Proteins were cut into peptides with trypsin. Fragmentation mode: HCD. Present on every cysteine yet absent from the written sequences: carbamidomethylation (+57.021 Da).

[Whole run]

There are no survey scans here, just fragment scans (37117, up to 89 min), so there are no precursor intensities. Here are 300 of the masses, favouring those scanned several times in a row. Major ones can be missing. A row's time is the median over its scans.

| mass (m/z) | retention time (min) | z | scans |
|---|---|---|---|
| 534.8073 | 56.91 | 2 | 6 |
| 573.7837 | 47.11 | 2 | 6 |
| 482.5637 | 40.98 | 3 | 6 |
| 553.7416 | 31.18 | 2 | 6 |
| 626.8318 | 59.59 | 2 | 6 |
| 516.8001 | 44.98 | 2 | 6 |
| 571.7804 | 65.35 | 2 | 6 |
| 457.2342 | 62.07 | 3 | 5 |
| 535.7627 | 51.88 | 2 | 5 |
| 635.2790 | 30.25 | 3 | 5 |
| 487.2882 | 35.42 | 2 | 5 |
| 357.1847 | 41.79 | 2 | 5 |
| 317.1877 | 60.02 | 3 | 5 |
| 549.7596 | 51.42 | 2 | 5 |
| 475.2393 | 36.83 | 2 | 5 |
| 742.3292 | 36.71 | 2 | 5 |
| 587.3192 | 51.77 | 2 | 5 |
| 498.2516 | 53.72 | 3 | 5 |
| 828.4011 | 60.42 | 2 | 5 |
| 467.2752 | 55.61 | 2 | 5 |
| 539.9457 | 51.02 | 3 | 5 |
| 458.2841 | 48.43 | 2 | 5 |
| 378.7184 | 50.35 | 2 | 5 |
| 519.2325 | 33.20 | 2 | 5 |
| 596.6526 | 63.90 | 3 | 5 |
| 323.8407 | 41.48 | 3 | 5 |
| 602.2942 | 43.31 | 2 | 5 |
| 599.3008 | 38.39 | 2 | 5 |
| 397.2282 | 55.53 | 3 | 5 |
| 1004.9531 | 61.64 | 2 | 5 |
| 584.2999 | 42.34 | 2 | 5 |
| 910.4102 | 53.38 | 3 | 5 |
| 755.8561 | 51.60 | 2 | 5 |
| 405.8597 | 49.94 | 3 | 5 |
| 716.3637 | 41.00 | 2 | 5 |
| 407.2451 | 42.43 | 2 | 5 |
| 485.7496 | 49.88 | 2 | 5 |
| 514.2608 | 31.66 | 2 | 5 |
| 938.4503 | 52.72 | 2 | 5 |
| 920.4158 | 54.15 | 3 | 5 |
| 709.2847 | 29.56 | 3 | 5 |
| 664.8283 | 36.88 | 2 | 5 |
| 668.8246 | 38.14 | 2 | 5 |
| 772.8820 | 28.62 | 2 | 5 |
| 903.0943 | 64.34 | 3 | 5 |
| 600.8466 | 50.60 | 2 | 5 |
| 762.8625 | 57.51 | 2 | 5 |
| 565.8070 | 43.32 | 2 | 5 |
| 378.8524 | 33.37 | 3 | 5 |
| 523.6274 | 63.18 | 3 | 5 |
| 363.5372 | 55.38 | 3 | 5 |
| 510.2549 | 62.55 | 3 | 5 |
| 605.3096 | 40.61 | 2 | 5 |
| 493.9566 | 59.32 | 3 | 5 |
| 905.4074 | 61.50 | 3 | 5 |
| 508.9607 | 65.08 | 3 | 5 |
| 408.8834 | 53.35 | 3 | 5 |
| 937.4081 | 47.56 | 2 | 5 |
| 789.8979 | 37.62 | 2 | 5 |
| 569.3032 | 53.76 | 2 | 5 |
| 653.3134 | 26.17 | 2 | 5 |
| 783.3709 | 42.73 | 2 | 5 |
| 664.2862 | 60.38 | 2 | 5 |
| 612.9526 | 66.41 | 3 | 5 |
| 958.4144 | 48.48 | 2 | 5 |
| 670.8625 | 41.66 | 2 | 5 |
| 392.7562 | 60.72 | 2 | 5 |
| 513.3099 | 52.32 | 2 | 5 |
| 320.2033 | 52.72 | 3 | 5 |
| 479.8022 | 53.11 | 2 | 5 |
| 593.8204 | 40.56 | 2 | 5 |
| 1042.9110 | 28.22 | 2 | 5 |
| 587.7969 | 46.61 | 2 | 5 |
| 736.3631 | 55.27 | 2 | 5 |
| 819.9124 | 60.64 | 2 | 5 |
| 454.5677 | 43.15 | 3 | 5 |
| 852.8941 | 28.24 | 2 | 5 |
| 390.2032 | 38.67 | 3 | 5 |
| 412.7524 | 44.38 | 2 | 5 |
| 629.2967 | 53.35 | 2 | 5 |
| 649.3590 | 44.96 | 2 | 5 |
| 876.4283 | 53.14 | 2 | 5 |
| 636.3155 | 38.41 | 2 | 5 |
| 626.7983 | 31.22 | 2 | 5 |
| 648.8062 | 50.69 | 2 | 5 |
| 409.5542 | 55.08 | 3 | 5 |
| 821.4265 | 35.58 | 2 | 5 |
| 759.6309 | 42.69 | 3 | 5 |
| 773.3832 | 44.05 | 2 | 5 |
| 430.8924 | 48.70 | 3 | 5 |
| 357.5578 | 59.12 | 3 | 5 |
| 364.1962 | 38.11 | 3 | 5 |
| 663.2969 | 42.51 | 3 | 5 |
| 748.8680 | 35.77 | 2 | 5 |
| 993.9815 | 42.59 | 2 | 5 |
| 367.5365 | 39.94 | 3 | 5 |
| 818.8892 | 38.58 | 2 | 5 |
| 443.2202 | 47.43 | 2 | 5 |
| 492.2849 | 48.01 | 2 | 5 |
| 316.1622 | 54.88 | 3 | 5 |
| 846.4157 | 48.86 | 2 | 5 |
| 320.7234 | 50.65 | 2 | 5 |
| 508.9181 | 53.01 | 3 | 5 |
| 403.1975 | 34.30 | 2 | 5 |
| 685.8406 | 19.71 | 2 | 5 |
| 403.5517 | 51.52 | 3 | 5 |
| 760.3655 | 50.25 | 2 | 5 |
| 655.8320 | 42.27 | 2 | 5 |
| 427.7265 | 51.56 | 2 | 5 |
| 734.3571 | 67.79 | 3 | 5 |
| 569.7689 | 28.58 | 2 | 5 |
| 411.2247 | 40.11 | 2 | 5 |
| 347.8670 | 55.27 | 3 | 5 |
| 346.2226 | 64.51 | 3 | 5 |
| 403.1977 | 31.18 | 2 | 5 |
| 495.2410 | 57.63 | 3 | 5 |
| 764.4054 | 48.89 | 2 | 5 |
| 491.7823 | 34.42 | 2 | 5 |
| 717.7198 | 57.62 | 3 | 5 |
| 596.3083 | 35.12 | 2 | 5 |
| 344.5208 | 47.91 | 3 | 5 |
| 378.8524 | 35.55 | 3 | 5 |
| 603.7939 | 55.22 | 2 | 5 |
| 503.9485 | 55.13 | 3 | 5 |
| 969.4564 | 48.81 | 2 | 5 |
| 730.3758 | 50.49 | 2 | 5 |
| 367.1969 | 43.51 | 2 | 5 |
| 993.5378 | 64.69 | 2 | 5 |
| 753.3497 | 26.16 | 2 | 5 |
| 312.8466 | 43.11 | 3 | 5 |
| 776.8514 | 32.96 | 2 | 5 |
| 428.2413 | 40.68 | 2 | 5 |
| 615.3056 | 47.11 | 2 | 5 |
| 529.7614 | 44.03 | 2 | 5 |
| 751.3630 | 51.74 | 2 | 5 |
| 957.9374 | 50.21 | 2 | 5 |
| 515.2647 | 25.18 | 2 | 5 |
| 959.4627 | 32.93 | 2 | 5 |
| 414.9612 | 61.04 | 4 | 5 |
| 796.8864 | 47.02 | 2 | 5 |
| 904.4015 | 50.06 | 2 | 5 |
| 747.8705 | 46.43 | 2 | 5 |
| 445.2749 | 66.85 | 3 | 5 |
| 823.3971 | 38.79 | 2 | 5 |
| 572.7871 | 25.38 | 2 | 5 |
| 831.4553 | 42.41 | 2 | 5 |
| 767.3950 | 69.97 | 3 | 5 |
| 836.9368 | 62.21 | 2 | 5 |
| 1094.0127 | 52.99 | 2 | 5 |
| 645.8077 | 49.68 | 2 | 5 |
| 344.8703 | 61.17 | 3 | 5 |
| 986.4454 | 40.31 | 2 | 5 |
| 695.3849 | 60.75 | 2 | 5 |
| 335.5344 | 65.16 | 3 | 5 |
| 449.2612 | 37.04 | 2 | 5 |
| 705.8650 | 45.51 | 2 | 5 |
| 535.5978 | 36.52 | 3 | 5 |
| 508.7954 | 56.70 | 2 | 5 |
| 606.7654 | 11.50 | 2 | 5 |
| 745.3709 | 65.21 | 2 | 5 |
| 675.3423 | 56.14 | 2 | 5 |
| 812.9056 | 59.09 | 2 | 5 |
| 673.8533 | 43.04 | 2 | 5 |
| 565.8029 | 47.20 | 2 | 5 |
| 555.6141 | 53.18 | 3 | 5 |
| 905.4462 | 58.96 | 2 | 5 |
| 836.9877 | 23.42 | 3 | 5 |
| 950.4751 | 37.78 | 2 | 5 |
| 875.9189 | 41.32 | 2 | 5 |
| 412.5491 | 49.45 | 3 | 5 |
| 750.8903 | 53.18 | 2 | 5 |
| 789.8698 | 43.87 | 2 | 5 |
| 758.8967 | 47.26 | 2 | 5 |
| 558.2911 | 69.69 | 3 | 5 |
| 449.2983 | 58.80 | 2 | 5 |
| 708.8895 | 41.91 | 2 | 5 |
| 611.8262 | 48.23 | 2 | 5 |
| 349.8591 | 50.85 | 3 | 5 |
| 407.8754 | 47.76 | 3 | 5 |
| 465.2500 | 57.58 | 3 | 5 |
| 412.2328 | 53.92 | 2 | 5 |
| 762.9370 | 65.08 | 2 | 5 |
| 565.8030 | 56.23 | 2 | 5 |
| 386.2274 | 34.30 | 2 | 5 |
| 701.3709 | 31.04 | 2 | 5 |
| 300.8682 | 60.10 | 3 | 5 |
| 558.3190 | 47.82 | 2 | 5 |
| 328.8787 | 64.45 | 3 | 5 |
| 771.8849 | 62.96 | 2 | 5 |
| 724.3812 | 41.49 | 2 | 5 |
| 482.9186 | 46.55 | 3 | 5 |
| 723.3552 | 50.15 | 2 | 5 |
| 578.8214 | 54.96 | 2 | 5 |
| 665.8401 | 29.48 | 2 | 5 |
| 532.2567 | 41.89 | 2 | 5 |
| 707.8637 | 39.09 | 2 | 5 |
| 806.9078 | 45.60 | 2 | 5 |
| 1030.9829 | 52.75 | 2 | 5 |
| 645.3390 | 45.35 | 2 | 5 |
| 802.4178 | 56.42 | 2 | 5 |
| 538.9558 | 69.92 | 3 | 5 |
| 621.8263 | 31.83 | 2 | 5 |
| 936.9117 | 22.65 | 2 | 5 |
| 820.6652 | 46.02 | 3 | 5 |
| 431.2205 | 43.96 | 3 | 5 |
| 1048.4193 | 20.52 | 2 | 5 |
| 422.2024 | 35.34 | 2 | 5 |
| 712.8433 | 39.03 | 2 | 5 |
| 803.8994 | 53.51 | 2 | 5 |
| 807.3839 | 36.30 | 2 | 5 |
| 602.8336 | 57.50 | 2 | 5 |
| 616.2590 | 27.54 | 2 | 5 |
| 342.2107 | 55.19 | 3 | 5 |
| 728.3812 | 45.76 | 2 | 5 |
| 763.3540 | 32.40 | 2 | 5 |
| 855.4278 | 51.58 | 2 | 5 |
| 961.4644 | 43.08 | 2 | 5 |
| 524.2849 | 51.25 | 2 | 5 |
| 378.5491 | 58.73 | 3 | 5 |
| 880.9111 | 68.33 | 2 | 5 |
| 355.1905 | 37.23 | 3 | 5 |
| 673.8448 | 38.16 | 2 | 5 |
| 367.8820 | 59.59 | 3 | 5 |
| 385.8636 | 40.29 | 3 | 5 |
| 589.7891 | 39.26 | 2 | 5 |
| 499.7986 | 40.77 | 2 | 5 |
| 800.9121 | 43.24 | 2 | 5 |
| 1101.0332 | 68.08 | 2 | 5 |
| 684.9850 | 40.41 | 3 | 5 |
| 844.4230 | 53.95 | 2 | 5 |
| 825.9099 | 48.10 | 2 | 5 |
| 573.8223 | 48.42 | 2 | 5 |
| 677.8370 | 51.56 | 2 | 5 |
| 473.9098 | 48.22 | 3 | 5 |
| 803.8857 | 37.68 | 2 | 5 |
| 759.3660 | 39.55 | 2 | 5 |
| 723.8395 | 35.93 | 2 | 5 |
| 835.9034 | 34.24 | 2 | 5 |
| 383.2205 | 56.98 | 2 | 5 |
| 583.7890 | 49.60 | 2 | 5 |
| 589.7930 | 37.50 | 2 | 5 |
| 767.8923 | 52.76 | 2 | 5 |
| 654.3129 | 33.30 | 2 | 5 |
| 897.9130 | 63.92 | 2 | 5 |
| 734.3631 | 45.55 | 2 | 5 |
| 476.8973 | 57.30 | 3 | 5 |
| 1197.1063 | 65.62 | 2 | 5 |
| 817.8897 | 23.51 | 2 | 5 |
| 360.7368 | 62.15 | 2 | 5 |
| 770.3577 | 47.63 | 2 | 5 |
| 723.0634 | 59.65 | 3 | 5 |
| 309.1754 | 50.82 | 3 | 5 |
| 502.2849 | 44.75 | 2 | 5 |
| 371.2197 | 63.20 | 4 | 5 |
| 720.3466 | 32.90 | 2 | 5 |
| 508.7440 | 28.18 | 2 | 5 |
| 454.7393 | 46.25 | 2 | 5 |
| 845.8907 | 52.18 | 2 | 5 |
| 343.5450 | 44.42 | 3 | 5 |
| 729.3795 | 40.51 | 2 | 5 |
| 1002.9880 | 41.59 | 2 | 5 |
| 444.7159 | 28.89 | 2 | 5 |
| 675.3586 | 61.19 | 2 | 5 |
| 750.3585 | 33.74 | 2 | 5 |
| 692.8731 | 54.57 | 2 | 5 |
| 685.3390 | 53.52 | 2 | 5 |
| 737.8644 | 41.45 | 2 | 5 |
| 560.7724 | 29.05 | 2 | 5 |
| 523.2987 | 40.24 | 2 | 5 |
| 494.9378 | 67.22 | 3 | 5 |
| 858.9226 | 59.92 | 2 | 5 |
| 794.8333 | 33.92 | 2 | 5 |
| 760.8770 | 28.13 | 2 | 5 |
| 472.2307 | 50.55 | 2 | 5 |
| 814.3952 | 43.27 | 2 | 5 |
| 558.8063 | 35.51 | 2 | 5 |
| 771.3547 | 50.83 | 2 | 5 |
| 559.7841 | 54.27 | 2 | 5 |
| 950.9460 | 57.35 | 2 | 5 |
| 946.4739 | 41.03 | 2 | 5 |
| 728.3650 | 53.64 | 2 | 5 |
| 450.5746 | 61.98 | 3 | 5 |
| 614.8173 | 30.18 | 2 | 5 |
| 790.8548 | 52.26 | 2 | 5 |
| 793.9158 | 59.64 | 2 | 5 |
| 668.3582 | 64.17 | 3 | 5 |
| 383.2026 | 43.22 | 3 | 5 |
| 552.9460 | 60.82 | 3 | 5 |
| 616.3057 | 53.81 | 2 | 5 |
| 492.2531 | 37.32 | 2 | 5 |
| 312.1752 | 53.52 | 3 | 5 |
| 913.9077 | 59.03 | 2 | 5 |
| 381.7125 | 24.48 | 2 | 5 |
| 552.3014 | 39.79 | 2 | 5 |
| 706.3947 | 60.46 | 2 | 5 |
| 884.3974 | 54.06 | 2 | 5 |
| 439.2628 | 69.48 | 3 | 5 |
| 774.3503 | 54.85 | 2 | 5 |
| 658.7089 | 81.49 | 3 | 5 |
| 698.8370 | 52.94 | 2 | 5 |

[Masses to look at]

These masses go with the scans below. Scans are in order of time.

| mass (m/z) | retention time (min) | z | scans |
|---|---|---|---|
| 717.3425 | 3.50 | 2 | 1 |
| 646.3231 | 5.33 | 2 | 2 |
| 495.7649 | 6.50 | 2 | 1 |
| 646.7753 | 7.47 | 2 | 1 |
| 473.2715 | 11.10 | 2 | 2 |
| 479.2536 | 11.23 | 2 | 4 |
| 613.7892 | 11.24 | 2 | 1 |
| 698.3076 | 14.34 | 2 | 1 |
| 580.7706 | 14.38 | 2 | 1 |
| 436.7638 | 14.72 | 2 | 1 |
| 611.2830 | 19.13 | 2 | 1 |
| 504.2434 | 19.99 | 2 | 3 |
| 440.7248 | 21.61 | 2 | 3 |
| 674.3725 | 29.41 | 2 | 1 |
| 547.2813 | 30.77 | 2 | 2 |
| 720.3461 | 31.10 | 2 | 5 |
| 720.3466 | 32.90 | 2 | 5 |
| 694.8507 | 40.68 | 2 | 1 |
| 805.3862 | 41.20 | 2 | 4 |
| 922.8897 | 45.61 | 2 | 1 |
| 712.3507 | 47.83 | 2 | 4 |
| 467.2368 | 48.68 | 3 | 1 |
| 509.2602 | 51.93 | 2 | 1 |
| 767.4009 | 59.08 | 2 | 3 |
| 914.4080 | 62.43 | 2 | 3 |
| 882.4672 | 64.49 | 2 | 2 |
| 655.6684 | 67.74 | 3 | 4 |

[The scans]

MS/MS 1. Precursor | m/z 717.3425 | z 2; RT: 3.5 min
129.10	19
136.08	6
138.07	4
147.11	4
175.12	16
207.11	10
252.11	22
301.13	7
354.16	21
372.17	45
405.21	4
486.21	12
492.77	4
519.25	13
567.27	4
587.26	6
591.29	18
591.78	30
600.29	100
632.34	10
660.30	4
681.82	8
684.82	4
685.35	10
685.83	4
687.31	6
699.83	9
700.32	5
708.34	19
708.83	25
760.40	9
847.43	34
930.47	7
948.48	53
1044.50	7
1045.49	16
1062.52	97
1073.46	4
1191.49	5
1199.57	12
Annotation:
175.12  y1
405.21  y3
519.25  y4
632.34  y5
760.40  y6
847.43  y7
948.48  y8
1062.52  y9
1199.57  y10
600.29  y10²⁺
681.82  y11²⁺
372.17  b3
486.21  b4
587.26  b5
930.47  y8-H2O
1044.50  y9-H2O
1045.49  y9-NH3
591.29  y10-H2O²⁺
591.78  y10-NH3²⁺
354.16  b3-H2O
207.11  a2
708.34  prec-H2O²⁺
708.83  prec-NH3²⁺
252.11  int HN
301.13  int YH
136.08  imm Y
Call: AYHNTSQINTER
Confidence: secure

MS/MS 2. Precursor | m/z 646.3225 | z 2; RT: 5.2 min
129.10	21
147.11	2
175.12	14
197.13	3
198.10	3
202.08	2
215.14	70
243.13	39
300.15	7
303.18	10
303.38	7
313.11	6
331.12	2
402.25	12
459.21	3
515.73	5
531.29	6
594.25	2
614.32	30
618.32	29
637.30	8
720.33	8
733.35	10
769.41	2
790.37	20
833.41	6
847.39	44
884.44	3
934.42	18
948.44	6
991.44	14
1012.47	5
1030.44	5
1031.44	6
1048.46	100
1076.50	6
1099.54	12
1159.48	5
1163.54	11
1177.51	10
Annotation:
175.12  y1
720.33  y6
833.41  y7
948.44  y8
1076.50  y9
1163.54  y10
459.21  b4
769.41  y7-CH4SO
1099.54  y10-CH4SO
614.32  prec-CH4SO²⁺
637.30  prec-H2O²⁺
Call: KSQDLTEAM(+15.99)PR
Confidence: probable

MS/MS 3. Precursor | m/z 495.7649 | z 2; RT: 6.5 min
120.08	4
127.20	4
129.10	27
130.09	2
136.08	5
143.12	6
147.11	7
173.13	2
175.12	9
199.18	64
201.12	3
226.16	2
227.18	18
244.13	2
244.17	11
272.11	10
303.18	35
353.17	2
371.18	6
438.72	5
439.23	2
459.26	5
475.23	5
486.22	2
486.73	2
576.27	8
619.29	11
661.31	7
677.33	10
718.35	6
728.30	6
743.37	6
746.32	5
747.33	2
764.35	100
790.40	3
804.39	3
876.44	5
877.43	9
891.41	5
Annotation:
175.12  y1
303.18  y2
475.23  y4
576.27  y5
677.33  y6
764.35  y7
877.43  y8
227.18  b2
747.33  y7-NH3
199.18  a2
173.13  int IS-CO
201.12  int IS
Call: IISTTGDQR
Confidence: secure

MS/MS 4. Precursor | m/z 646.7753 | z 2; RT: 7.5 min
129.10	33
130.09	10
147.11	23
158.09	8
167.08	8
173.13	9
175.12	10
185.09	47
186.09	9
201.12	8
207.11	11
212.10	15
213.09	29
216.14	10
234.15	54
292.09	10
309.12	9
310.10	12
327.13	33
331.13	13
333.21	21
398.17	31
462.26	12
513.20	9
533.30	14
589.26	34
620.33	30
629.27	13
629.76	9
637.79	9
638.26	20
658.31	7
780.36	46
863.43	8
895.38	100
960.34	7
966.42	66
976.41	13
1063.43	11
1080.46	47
Annotation:
147.11  y1
234.15  y2
333.21  y3
462.26  y4
533.30  y5
620.33  y6
780.36  y7
895.38  y8
966.42  y9
1080.46  y10
589.26  y11²⁺
213.09  b2
327.13  b3
398.17  b4
513.20  b5
960.34  b9
129.10  y1-H2O
130.09  y1-NH3
216.14  y2-H2O
1063.43  y10-NH3
309.12  b3-H2O
310.10  b3-NH3
185.09  a2
638.26  prec-NH3²⁺
158.09  int NA-CO
186.09  int NA
212.10  int PN
Call: DPNADCSAEVSK
Confidence: secure

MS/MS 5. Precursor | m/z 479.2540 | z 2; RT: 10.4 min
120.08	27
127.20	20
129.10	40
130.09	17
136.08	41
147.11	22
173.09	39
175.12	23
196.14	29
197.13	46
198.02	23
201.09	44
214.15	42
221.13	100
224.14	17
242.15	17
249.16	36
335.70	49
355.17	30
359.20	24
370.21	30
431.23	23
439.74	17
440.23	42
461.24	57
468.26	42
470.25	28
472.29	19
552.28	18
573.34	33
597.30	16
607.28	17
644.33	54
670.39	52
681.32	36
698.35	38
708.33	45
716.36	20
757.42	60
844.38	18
Annotation:
175.12  y1
359.20  y3
472.29  y4
573.34  y5
670.39  y6
335.70  y6²⁺
757.42  y7
201.09  b2
370.21  y7-H2O²⁺
173.09  a2
470.25  prec-H2O²⁺
Call: AESPTISPR
Confidence: secure

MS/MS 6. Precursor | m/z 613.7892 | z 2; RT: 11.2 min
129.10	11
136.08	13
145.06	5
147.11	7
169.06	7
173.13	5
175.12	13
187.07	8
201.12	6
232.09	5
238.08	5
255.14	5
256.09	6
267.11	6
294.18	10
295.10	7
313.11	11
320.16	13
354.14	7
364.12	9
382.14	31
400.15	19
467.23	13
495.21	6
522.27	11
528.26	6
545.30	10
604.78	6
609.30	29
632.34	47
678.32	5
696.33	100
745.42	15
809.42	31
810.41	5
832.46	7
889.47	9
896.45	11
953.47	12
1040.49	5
Annotation:
175.12  y1
522.27  y4
609.30  y5
696.33  y6
809.42  y7
896.45  y8
953.47  y9
187.07  b2
545.30  y5-CH4SO
632.34  y6-CH4SO
678.32  y6-H2O
745.42  y7-CH4SO
889.47  y9-CH4SO
169.06  b2-H2O
256.09  b3-H2O
313.11  b4-H2O
400.15  b5-H2O
145.06  int GS
173.13  int SI-CO
201.12  int SI
232.09  int SGS
Call: EGSGSISSSM(+15.99)LR
Confidence: secure

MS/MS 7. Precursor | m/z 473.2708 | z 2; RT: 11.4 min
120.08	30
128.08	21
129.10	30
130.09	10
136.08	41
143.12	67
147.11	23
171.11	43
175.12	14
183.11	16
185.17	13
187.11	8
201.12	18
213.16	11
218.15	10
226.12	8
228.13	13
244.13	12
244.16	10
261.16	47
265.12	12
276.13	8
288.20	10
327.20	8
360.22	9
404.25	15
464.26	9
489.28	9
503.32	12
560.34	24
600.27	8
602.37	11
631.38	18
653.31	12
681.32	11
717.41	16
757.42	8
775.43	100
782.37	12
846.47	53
Annotation:
147.11  y1
404.25  y4
503.32  y5
560.34  y6
631.38  y7
775.43  y9
846.47  y10
171.11  b2
228.13  b3
129.10  y1-H2O
130.09  y1-NH3
757.42  y9-H2O
143.12  a2
464.26  prec-H2O²⁺
183.11  int SL-H2O
201.12  int SL
226.12  int VGS-H2O
244.13  int VGS
Call: VAGSAGVGSLK
Confidence: secure

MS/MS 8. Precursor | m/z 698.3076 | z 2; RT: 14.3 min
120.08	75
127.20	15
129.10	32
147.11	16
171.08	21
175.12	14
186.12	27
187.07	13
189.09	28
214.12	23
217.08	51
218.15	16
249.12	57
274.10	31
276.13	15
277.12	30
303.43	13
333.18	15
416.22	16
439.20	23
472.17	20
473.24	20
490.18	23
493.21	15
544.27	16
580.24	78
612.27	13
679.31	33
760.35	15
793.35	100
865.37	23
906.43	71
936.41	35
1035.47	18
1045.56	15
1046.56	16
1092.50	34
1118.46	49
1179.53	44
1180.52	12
Annotation:
147.11  y1
218.15  y2
333.18  y3
493.21  y4
580.24  y5
679.31  y6
793.35  y7
906.43  y8
1035.47  y9
1092.50  y10
1179.53  y11
217.08  b2
490.18  b5
129.10  y1-H2O
472.17  b5-H2O
189.09  a2
186.12  int NV-CO
187.07  int GE
214.12  int NV
274.10  int SGE
Call: TDSGEINVSCDAK
Confidence: secure

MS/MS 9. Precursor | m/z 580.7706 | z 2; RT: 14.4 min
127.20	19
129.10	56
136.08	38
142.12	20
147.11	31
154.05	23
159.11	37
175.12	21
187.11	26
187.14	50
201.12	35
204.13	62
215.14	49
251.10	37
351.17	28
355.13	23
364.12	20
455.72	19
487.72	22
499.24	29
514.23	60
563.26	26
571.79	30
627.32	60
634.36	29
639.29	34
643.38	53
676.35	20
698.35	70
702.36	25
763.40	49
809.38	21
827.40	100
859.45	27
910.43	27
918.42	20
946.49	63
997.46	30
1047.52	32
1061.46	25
Annotation:
147.11  y1
204.13  y2
351.17  y3
514.23  y4
627.32  y5
698.35  y6
827.40  y7
487.72  y8²⁺
1061.46  y9
187.11  b2
129.10  y1-H2O
634.36  y6-CH4SO
763.40  y7-CH4SO
809.38  y7-H2O
910.43  y8-CH4SO
455.72  y8-CH4SO²⁺
997.46  y9-CH4SO
159.11  a2
364.12  int SM(+15.99)E
136.08  imm Y
Call: VSM(+15.99)EALYM(+15.99)GK
Confidence: secure

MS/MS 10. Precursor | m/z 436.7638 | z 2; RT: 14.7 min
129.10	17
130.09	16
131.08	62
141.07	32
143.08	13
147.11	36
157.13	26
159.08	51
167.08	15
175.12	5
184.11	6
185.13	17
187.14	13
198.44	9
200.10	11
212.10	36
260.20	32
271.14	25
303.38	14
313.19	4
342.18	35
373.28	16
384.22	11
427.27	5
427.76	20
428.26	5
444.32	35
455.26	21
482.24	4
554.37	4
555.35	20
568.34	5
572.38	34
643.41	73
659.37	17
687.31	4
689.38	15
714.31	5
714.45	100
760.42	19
Annotation:
147.11  y1
260.20  y2
373.28  y3
444.32  y4
572.38  y5
643.41  y6
714.45  y7
159.08  b2
129.10  y1-H2O
130.09  y1-NH3
555.35  y5-NH3
141.07  b2-H2O
212.10  b3-H2O
482.24  b6-H2O
131.08  a2
427.76  prec-H2O²⁺
143.08  int AA
157.13  int AI-CO
185.13  int AI
200.10  int AQ
271.14  int AAQ
313.19  int QAI
342.18  int AAQA
384.22  int AQAI
Call: GTAAQAILK
Confidence: secure

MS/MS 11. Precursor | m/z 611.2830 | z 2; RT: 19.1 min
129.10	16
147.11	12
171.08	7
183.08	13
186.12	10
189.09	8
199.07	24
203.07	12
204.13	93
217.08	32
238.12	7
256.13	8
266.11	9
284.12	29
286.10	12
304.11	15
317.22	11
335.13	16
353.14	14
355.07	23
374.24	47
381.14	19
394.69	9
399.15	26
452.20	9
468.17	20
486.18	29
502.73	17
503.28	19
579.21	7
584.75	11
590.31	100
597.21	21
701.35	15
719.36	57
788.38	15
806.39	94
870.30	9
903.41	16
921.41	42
Annotation:
147.11  y1
204.13  y2
317.22  y3
374.24  y4
503.28  y5
590.31  y6
719.36  y7
806.39  y8
921.41  y9
129.10  y1-H2O
186.12  y2-H2O
701.35  y7-H2O
788.38  y8-H2O
394.69  y8-H2O²⁺
903.41  y9-H2O
452.20  y9-H2O²⁺
502.73  y10-H2O²⁺
183.08  b2-NH3
284.12  b3-NH3
399.15  b4-NH3
486.18  b5-NH3
189.09  int TD-CO
199.07  int TD-H2O
203.07  int DS
217.08  int TD
286.10  int TDS-H2O
304.11  int TDS
Call: QATDSESEGLGK
Confidence: secure

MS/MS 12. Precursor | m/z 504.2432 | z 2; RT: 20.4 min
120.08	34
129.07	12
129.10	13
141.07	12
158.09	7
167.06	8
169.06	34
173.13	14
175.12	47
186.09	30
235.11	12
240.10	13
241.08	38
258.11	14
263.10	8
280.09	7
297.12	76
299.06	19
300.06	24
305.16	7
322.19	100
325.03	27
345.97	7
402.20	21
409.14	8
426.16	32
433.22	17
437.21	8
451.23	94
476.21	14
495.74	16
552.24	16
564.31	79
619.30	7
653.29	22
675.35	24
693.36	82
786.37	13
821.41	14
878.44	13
Annotation:
175.12  y1
322.19  y2
451.23  y3
564.31  y4
693.36  y5
821.41  y6
878.44  y7
158.09  y1-NH3
305.16  y2-NH3
433.22  y3-H2O
675.35  y5-H2O
402.20  y6-H2O²⁺
169.06  b2-H2O
297.12  b3-H2O
426.16  b4-H2O
186.09  int GQ
240.10  int QE-H2O
258.11  int QE
120.08  imm F
Call: EGQELEFR
Confidence: secure

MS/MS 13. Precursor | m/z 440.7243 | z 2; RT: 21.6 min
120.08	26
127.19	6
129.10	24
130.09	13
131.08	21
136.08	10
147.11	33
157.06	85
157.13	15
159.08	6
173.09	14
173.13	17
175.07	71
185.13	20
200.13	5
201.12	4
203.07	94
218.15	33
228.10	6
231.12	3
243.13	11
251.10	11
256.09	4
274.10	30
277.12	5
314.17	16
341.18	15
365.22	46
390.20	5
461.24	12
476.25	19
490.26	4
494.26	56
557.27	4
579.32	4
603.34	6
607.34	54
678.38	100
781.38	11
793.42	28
Annotation:
147.11  y1
218.15  y2
365.22  y3
494.26  y4
607.34  y5
678.38  y6
203.07  b2
274.10  b3
129.10  y1-H2O
130.09  y1-NH3
201.12  y2-NH3
476.25  y4-H2O
256.09  b3-H2O
175.07  a2
157.13  int AL-CO
185.13  int AL
243.13  int LE
277.12  int EF
314.17  int ALE
390.20  int LEF
461.24  int ALEF
120.08  imm F
Call: SDALEFAK
Confidence: secure

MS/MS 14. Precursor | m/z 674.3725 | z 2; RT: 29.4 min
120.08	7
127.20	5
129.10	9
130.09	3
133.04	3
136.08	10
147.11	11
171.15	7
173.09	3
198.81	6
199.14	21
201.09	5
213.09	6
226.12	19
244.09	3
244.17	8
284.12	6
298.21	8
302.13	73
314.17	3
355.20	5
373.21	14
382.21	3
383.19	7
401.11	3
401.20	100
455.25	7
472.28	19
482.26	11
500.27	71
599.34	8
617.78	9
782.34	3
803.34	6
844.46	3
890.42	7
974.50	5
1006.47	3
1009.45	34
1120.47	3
Annotation: none
Call: unassigned

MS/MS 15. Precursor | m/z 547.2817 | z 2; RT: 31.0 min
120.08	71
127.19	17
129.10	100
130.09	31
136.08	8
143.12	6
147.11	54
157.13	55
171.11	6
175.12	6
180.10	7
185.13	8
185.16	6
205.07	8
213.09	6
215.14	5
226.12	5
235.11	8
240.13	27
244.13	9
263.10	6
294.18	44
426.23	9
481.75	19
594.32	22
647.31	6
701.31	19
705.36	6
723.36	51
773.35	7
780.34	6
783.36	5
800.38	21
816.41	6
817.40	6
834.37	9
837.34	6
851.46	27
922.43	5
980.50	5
Annotation:
147.11  y1
294.18  y2
594.32  y5
723.36  y6
851.46  y7
426.23  y7²⁺
980.50  y8
701.31  b6
800.38  b7
129.10  y1-H2O
130.09  y1-NH3
705.36  y6-H2O
481.75  y8-H2O²⁺
120.08  imm F
Call: (+42.01)-AEKESNVFK
Confidence: secure

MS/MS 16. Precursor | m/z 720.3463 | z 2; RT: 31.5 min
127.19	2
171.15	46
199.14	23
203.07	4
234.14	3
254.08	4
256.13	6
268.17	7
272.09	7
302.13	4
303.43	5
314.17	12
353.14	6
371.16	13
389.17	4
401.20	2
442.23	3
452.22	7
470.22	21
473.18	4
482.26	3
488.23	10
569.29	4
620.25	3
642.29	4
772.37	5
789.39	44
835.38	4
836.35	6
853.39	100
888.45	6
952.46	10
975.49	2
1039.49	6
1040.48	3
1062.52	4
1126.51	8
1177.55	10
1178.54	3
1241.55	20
Annotation:
234.14  y2
642.29  y5
853.39  y7
952.46  y8
1039.49  y9
1126.51  y10
1241.55  y11
199.14  b2
314.17  b3
401.20  b4
488.23  b5
789.39  y7-CH4SO
835.38  y7-H2O
836.35  y7-NH3
888.45  y8-CH4SO
975.49  y9-CH4SO
1062.52  y10-CH4SO
1177.55  y11-CH4SO
470.22  b5-H2O
569.29  b6-H2O
171.15  a2
203.07  int DS
302.13  int VDS
389.17  int VDSS
473.18  int PNNM(+15.99)
Call: VVDSSVPNNM(+15.99)FSK
Confidence: secure

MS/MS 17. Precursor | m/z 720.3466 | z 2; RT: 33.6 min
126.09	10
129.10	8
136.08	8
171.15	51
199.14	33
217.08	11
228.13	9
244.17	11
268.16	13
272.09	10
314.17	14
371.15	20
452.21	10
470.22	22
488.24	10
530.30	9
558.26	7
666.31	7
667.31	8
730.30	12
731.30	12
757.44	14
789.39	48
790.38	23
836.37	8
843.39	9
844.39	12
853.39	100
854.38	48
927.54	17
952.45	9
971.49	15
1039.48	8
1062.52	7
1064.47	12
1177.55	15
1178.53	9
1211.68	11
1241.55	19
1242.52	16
The same precursor as scan 16, but 2 min later. Recurring here: that scan's b2, b3, b5, y7, y8, y9 and y11.
Annotation:
853.39  y7
952.45  y8
1039.48  y9
1241.55  y11
199.14  b2
314.17  b3
488.24  b5
129.10  y1-H2O
789.39  y7-CH4SO
836.37  y7-NH3
1062.52  y10-CH4SO
1177.55  y11-CH4SO
470.22  b5-H2O
171.15  a2
Call: VVDSSVPNNM(+15.99)FSK
Confidence: probable

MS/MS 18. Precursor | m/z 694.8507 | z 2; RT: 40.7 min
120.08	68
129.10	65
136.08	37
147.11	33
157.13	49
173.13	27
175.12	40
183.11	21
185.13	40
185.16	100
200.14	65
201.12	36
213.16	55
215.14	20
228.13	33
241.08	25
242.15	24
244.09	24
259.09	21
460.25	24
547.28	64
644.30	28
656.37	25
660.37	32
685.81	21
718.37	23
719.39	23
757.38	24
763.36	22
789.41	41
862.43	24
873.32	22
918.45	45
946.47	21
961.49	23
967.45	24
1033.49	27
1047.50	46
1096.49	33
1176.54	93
Annotation:
175.12  y1
460.25  y4
547.28  y5
660.37  y6
789.41  y7
918.45  y8
1047.50  y9
1176.54  y10
213.16  b2
185.16  a2
Call: LVEEEEISGEVR
Confidence: secure

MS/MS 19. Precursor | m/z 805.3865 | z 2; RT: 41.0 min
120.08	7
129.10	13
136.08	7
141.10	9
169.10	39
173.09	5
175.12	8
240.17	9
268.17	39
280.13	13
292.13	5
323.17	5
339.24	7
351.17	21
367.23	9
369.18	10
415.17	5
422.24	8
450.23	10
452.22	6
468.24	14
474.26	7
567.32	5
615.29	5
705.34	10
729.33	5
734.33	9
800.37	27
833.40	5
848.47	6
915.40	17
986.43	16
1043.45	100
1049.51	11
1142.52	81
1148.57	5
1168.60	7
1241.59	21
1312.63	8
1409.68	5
Annotation:
175.12  y1
452.22  y3
615.29  y4
729.33  y5
800.37  y6
915.40  y7
986.43  y8
1043.45  y9
1142.52  y10
1241.59  y11
1312.63  y12
1409.68  y13
705.34  y13²⁺
369.18  b4
468.24  b5
567.32  b6
280.13  b3-H2O
351.17  b4-H2O
450.23  b5-H2O
173.09  a2
141.10  int AP-CO
169.10  int AP
268.17  int PAV
367.23  int PAVV
136.08  imm Y
Call: EAPAVVGADANYYNR
Confidence: secure

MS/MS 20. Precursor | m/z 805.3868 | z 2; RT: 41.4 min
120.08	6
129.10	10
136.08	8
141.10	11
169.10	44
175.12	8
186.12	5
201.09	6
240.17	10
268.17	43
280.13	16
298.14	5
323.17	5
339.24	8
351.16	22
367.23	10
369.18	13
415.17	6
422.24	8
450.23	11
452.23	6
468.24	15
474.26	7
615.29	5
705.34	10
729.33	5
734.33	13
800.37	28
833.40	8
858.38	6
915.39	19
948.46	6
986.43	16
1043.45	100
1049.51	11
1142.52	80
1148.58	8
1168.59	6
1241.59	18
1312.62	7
Same precursor as scan 19 and at about the same time. Shared peaks include that scan's y6, y7, y8, y9, y10, y11, y12 and y13²⁺.
Annotation:
175.12  y1
452.23  y3
615.29  y4
729.33  y5
800.37  y6
915.39  y7
986.43  y8
1043.45  y9
1142.52  y10
1241.59  y11
1312.62  y12
705.34  y13²⁺
201.09  b2
298.14  b3
369.18  b4
468.24  b5
280.13  b3-H2O
351.16  b4-H2O
450.23  b5-H2O
141.10  int AP-CO
169.10  int AP
268.17  int PAV
367.23  int PAVV
136.08  imm Y
Call: EAPAVVGADANYYNR
Confidence: secure

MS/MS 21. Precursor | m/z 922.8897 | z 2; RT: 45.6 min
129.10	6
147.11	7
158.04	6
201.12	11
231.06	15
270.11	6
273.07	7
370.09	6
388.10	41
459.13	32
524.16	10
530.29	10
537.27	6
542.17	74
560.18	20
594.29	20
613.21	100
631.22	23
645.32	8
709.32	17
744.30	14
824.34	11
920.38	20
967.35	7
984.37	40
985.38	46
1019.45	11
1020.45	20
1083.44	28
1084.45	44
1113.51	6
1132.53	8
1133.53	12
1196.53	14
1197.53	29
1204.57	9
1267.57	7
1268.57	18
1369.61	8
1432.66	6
Annotation:
1113.51  y9
1196.53  y10-H2O
1197.53  y10-NH3
201.12  a2
Call: EVADTDTAEQ(+0.98)VM(+15.99)ESFR
Confidence: outside chance
Next best: EVADTDTAEQVM(+15.99)ESFR selected as M+1 (outside chance)
The 1 Da shift has two readings: isotope or deamidation.

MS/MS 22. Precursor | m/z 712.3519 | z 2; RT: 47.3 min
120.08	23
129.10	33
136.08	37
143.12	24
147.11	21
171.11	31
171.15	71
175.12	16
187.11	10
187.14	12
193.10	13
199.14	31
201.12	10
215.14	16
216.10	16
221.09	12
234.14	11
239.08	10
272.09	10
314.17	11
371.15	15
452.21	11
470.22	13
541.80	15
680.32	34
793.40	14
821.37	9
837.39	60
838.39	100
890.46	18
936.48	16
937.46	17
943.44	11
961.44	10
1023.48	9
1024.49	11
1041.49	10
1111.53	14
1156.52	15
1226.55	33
Relative to scan 16, this peptide measures about 15.99 Da lighter. Shared peaks include scan 16's b2, b3 and y2. Moved by the same mass: that scan's y7 to 837.39.
Annotation:
147.11  y1
234.14  y2
837.39  y7
199.14  b2
314.17  b3
129.10  y1-H2O
470.22  b5-H2O
171.15  a2
120.08  imm F
Call: VVDSSVPNNMFSK
Confidence: secure

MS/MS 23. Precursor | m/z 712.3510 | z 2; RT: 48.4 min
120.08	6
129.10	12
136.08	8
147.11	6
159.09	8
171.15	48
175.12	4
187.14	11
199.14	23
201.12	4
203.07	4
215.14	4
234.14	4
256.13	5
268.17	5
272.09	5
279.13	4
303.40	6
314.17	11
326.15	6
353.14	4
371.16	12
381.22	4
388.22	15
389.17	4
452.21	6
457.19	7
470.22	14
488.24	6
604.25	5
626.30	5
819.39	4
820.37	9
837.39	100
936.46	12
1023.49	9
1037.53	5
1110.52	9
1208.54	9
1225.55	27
Same precursor as scan 22. The peaks in common include that scan's b2, b3, y1, y2 and y7.
Annotation:
147.11  y1
234.14  y2
626.30  y5
837.39  y7
936.46  y8
1023.49  y9
1110.52  y10
1225.55  y11
199.14  b2
314.17  b3
488.24  b5
129.10  y1-H2O
819.39  y7-H2O
820.37  y7-NH3
470.22  b5-H2O
171.15  a2
203.07  int DS
326.15  int PNN
389.17  int VDSS
457.19  int PNNM
604.25  int PNNMF
120.08  imm F
Call: VVDSSVPNNMFSK
Confidence: secure

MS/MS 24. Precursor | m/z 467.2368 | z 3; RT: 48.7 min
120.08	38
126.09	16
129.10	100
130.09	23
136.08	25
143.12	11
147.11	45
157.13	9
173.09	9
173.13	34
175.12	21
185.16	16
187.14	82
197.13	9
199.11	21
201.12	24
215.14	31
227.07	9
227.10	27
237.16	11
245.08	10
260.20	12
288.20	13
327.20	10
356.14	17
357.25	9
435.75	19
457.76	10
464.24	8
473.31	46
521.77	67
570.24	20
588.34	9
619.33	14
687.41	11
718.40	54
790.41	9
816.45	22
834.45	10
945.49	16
Annotation:
147.11  y1
473.31  y4
237.16  y4²⁺
588.34  y5
687.41  y6
816.45  y7
945.49  y8
521.77  y9²⁺
245.08  b2
129.10  y1-H2O
130.09  y1-NH3
464.24  y8-H2O²⁺
227.07  b2-H2O
327.20  int PTK
356.14  int PEE
570.24  int PEEVD
Call: EDLPEEVDPTKK
Confidence: secure

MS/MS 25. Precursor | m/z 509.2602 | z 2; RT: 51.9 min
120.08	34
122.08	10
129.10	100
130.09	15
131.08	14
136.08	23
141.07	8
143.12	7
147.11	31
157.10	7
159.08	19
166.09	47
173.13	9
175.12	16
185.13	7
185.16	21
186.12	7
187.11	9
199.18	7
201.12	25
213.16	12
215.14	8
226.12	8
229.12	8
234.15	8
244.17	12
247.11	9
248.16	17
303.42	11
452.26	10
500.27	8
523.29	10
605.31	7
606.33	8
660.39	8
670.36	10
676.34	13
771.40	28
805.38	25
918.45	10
Annotation:
147.11  y1
234.15  y2
523.29  y5
670.36  y6
771.40  y7
247.11  b2
129.10  y1-H2O
130.09  y1-NH3
120.08  imm F
Call: VM(+15.99)TFAFASK
Confidence: secure

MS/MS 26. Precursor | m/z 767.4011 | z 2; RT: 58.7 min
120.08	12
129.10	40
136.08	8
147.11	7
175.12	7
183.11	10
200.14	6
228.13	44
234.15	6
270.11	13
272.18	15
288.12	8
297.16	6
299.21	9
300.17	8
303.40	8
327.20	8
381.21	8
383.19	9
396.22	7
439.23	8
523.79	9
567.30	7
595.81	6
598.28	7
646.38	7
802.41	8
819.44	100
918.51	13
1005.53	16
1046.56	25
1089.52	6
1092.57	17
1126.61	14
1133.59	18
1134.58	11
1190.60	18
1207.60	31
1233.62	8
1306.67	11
Annotation:
147.11  y1
234.15  y2
381.21  y3
819.44  y7
918.51  y8
1005.53  y9
1092.57  y10
1207.60  y11
1306.67  y12
228.13  b3
327.20  b4
129.10  y1-H2O
802.41  y7-NH3
598.28  b7-H2O
200.14  a3
299.21  a4
439.23  int PNNL
120.08  imm F
Call: AGVVDSSVPNNLFSK
Confidence: secure

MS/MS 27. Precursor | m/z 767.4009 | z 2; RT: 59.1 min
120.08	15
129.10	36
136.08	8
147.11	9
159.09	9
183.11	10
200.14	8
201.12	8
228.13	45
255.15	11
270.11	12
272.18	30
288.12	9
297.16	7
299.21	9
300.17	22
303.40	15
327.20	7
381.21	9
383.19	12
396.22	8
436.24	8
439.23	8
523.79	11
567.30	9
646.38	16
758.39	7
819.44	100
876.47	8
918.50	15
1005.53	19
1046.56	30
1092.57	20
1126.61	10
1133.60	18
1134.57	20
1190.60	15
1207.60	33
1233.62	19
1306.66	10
Same precursor as scan 26 and at about the same time. Shared peaks include scan 26's y1, y3, y7, y8, y9, y10, y11 and y12.
Annotation:
147.11  y1
381.21  y3
819.44  y7
918.50  y8
1005.53  y9
1092.57  y10
1207.60  y11
1306.66  y12
228.13  b3
327.20  b4
129.10  y1-H2O
200.14  a3
299.21  a4
758.39  prec-H2O²⁺
439.23  int PNNL
120.08  imm F
Call: AGVVDSSVPNNLFSK
Confidence: secure

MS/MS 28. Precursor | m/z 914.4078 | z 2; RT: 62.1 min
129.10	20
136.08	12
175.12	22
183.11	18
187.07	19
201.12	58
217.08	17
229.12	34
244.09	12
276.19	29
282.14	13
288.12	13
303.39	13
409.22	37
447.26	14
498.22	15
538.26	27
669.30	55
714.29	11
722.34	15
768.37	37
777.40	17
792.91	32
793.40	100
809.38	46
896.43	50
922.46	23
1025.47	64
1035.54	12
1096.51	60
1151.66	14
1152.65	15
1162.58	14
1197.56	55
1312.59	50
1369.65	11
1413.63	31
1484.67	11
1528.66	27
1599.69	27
Annotation:
175.12  y1
409.22  y3
538.26  y4
669.30  y5
768.37  y6
896.43  y7
1025.47  y8
1096.51  y9
1197.56  y10
1312.59  y11
1413.63  y12
1528.66  y13
1599.69  y14
229.12  b2
282.14  b3-H2O
498.22  b5-H2O
714.29  b7-H2O
201.12  a2
187.07  int AD
217.08  int DT
288.12  int ADT
Call: EVADTDTAEQVMESFR
Confidence: secure

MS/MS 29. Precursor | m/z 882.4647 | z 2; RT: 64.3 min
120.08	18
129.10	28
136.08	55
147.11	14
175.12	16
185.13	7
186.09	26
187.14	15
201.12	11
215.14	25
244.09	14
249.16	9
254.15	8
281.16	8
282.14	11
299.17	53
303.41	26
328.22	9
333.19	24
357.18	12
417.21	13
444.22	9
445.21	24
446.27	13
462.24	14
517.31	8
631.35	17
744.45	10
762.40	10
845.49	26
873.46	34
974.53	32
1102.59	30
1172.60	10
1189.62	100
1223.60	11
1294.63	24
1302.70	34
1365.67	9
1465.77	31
Annotation:
175.12  y1
333.19  y3
446.27  y4
517.31  y5
631.35  y6
845.49  y8
974.53  y9
1102.59  y10
1189.62  y11
1302.70  y12
1465.77  y13
186.09  b2
299.17  b3
462.24  b4
1172.60  y11-NH3
281.16  b3-H2O
282.14  b3-NH3
444.22  b4-H2O
445.21  b4-NH3
873.46  prec-H2O²⁺
185.13  int AI
187.14  int TL-CO
201.12  int LS
215.14  int TL
136.08  imm Y
Call: QGIYLSQETLNAISAR
Confidence: secure

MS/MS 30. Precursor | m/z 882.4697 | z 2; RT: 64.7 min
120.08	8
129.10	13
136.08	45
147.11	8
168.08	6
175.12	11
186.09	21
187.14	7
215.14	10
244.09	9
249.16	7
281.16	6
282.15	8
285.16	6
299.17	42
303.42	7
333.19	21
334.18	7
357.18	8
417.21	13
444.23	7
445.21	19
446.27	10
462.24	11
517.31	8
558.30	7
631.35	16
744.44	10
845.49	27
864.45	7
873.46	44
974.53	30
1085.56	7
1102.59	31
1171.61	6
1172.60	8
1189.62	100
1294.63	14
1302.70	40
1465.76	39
The same precursor as scan 29 and at about the same time. Recurring here: scan 29's y5, y6, y8, y9, y10, y11, y12 and y13.
Annotation:
175.12  y1
333.19  y3
446.27  y4
517.31  y5
631.35  y6
845.49  y8
974.53  y9
1102.59  y10
1189.62  y11
1302.70  y12
1465.76  y13
186.09  b2
299.17  b3
462.24  b4
1085.56  y10-NH3
1171.61  y11-H2O
1172.60  y11-NH3
168.08  b2-H2O
281.16  b3-H2O
282.15  b3-NH3
444.23  b4-H2O
445.21  b4-NH3
558.30  b5-NH3
873.46  prec-H2O²⁺
187.14  int TL-CO
215.14  int TL
334.18  int GIY
136.08  imm Y
Call: QGIYLSQETLNAISAR
Confidence: secure

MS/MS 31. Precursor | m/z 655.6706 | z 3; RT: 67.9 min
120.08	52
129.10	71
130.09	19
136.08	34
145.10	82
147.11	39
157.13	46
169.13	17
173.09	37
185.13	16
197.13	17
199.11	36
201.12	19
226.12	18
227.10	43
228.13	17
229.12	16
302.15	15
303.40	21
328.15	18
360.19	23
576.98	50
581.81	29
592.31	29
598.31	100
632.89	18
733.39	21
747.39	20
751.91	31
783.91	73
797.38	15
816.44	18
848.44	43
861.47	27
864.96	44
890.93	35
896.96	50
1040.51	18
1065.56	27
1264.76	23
Annotation:
147.11  y1
733.39  y13²⁺
783.91  y14²⁺
848.44  y15²⁺
896.96  y16²⁺
598.31  y16³⁺
173.09  b2
129.10  y1-H2O
130.09  y1-NH3
201.12  y2-NH3
751.91  y14-CH4SO²⁺
816.44  y15-CH4SO²⁺
864.96  y16-CH4SO²⁺
145.10  a2
328.15  int PET
Call: TAPETLQAIDKM(+15.99)IVM(+31.99)GAK
Confidence: uncertain

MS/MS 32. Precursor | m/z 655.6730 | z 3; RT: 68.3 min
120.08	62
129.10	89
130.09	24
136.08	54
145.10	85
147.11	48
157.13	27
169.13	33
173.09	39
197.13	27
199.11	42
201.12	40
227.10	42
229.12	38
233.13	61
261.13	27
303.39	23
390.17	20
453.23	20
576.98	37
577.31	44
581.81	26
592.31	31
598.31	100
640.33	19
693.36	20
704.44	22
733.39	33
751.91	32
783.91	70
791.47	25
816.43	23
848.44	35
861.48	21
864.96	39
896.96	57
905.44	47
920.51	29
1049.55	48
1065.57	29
Annotation:
147.11  y1
733.39  y13²⁺
783.91  y14²⁺
848.44  y15²⁺
896.96  y16²⁺
598.31  y16³⁺
173.09  b2
129.10  y1-H2O
130.09  y1-NH3
201.12  y2-NH3
861.48  y8-CH4SO
751.91  y14-CH4SO²⁺
864.96  y16-CH4SO²⁺
145.10  a2
640.33  int PETLQA
Call: TAPETLQAIDKM(+15.99)IVM(+31.99)GAK
Confidence: outside chance

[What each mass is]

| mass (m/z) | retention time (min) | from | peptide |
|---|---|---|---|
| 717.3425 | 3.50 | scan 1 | AYHNTSQINTER |
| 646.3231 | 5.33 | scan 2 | KSQDLTEAM(+15.99)PR |
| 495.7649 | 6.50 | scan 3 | IISTTGDQR |
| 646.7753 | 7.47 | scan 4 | DPNADCSAEVSK |
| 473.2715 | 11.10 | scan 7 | VAGSAGVGSLK |
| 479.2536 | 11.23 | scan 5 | AESPTISPR |
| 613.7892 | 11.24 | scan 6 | EGSGSISSSM(+15.99)LR |
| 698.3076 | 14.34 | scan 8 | TDSGEINVSCDAK |
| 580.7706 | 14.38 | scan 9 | VSM(+15.99)EALYM(+15.99)GK |
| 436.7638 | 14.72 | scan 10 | GTAAQAILK |
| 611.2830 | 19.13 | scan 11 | QATDSESEGLGK |
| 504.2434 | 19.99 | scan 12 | EGQELEFR |
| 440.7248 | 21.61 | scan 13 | SDALEFAK |
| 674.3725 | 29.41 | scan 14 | unassigned |
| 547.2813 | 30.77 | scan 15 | (+42.01)-AEKESNVFK |
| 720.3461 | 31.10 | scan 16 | VVDSSVPNNM(+15.99)FSK |
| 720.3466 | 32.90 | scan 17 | VVDSSVPNNM(+15.99)FSK |
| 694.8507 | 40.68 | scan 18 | LVEEEEISGEVR |
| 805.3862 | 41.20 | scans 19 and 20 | EAPAVVGADANYYNR |
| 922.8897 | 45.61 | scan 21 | EVADTDTAEQ(+0.98)VM(+15.99)ESFR (only a guess) |
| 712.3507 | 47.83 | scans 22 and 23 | VVDSSVPNNMFSK |
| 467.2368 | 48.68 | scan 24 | EDLPEEVDPTKK |
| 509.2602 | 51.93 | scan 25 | VM(+15.99)TFAFASK |
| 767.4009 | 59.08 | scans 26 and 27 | AGVVDSSVPNNLFSK |
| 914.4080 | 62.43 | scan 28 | EVADTDTAEQVMESFR |
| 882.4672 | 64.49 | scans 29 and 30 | QGIYLSQETLNAISAR |
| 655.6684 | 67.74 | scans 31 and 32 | TAPETLQAIDKM(+15.99)IVM(+31.99)GAK (only a guess) |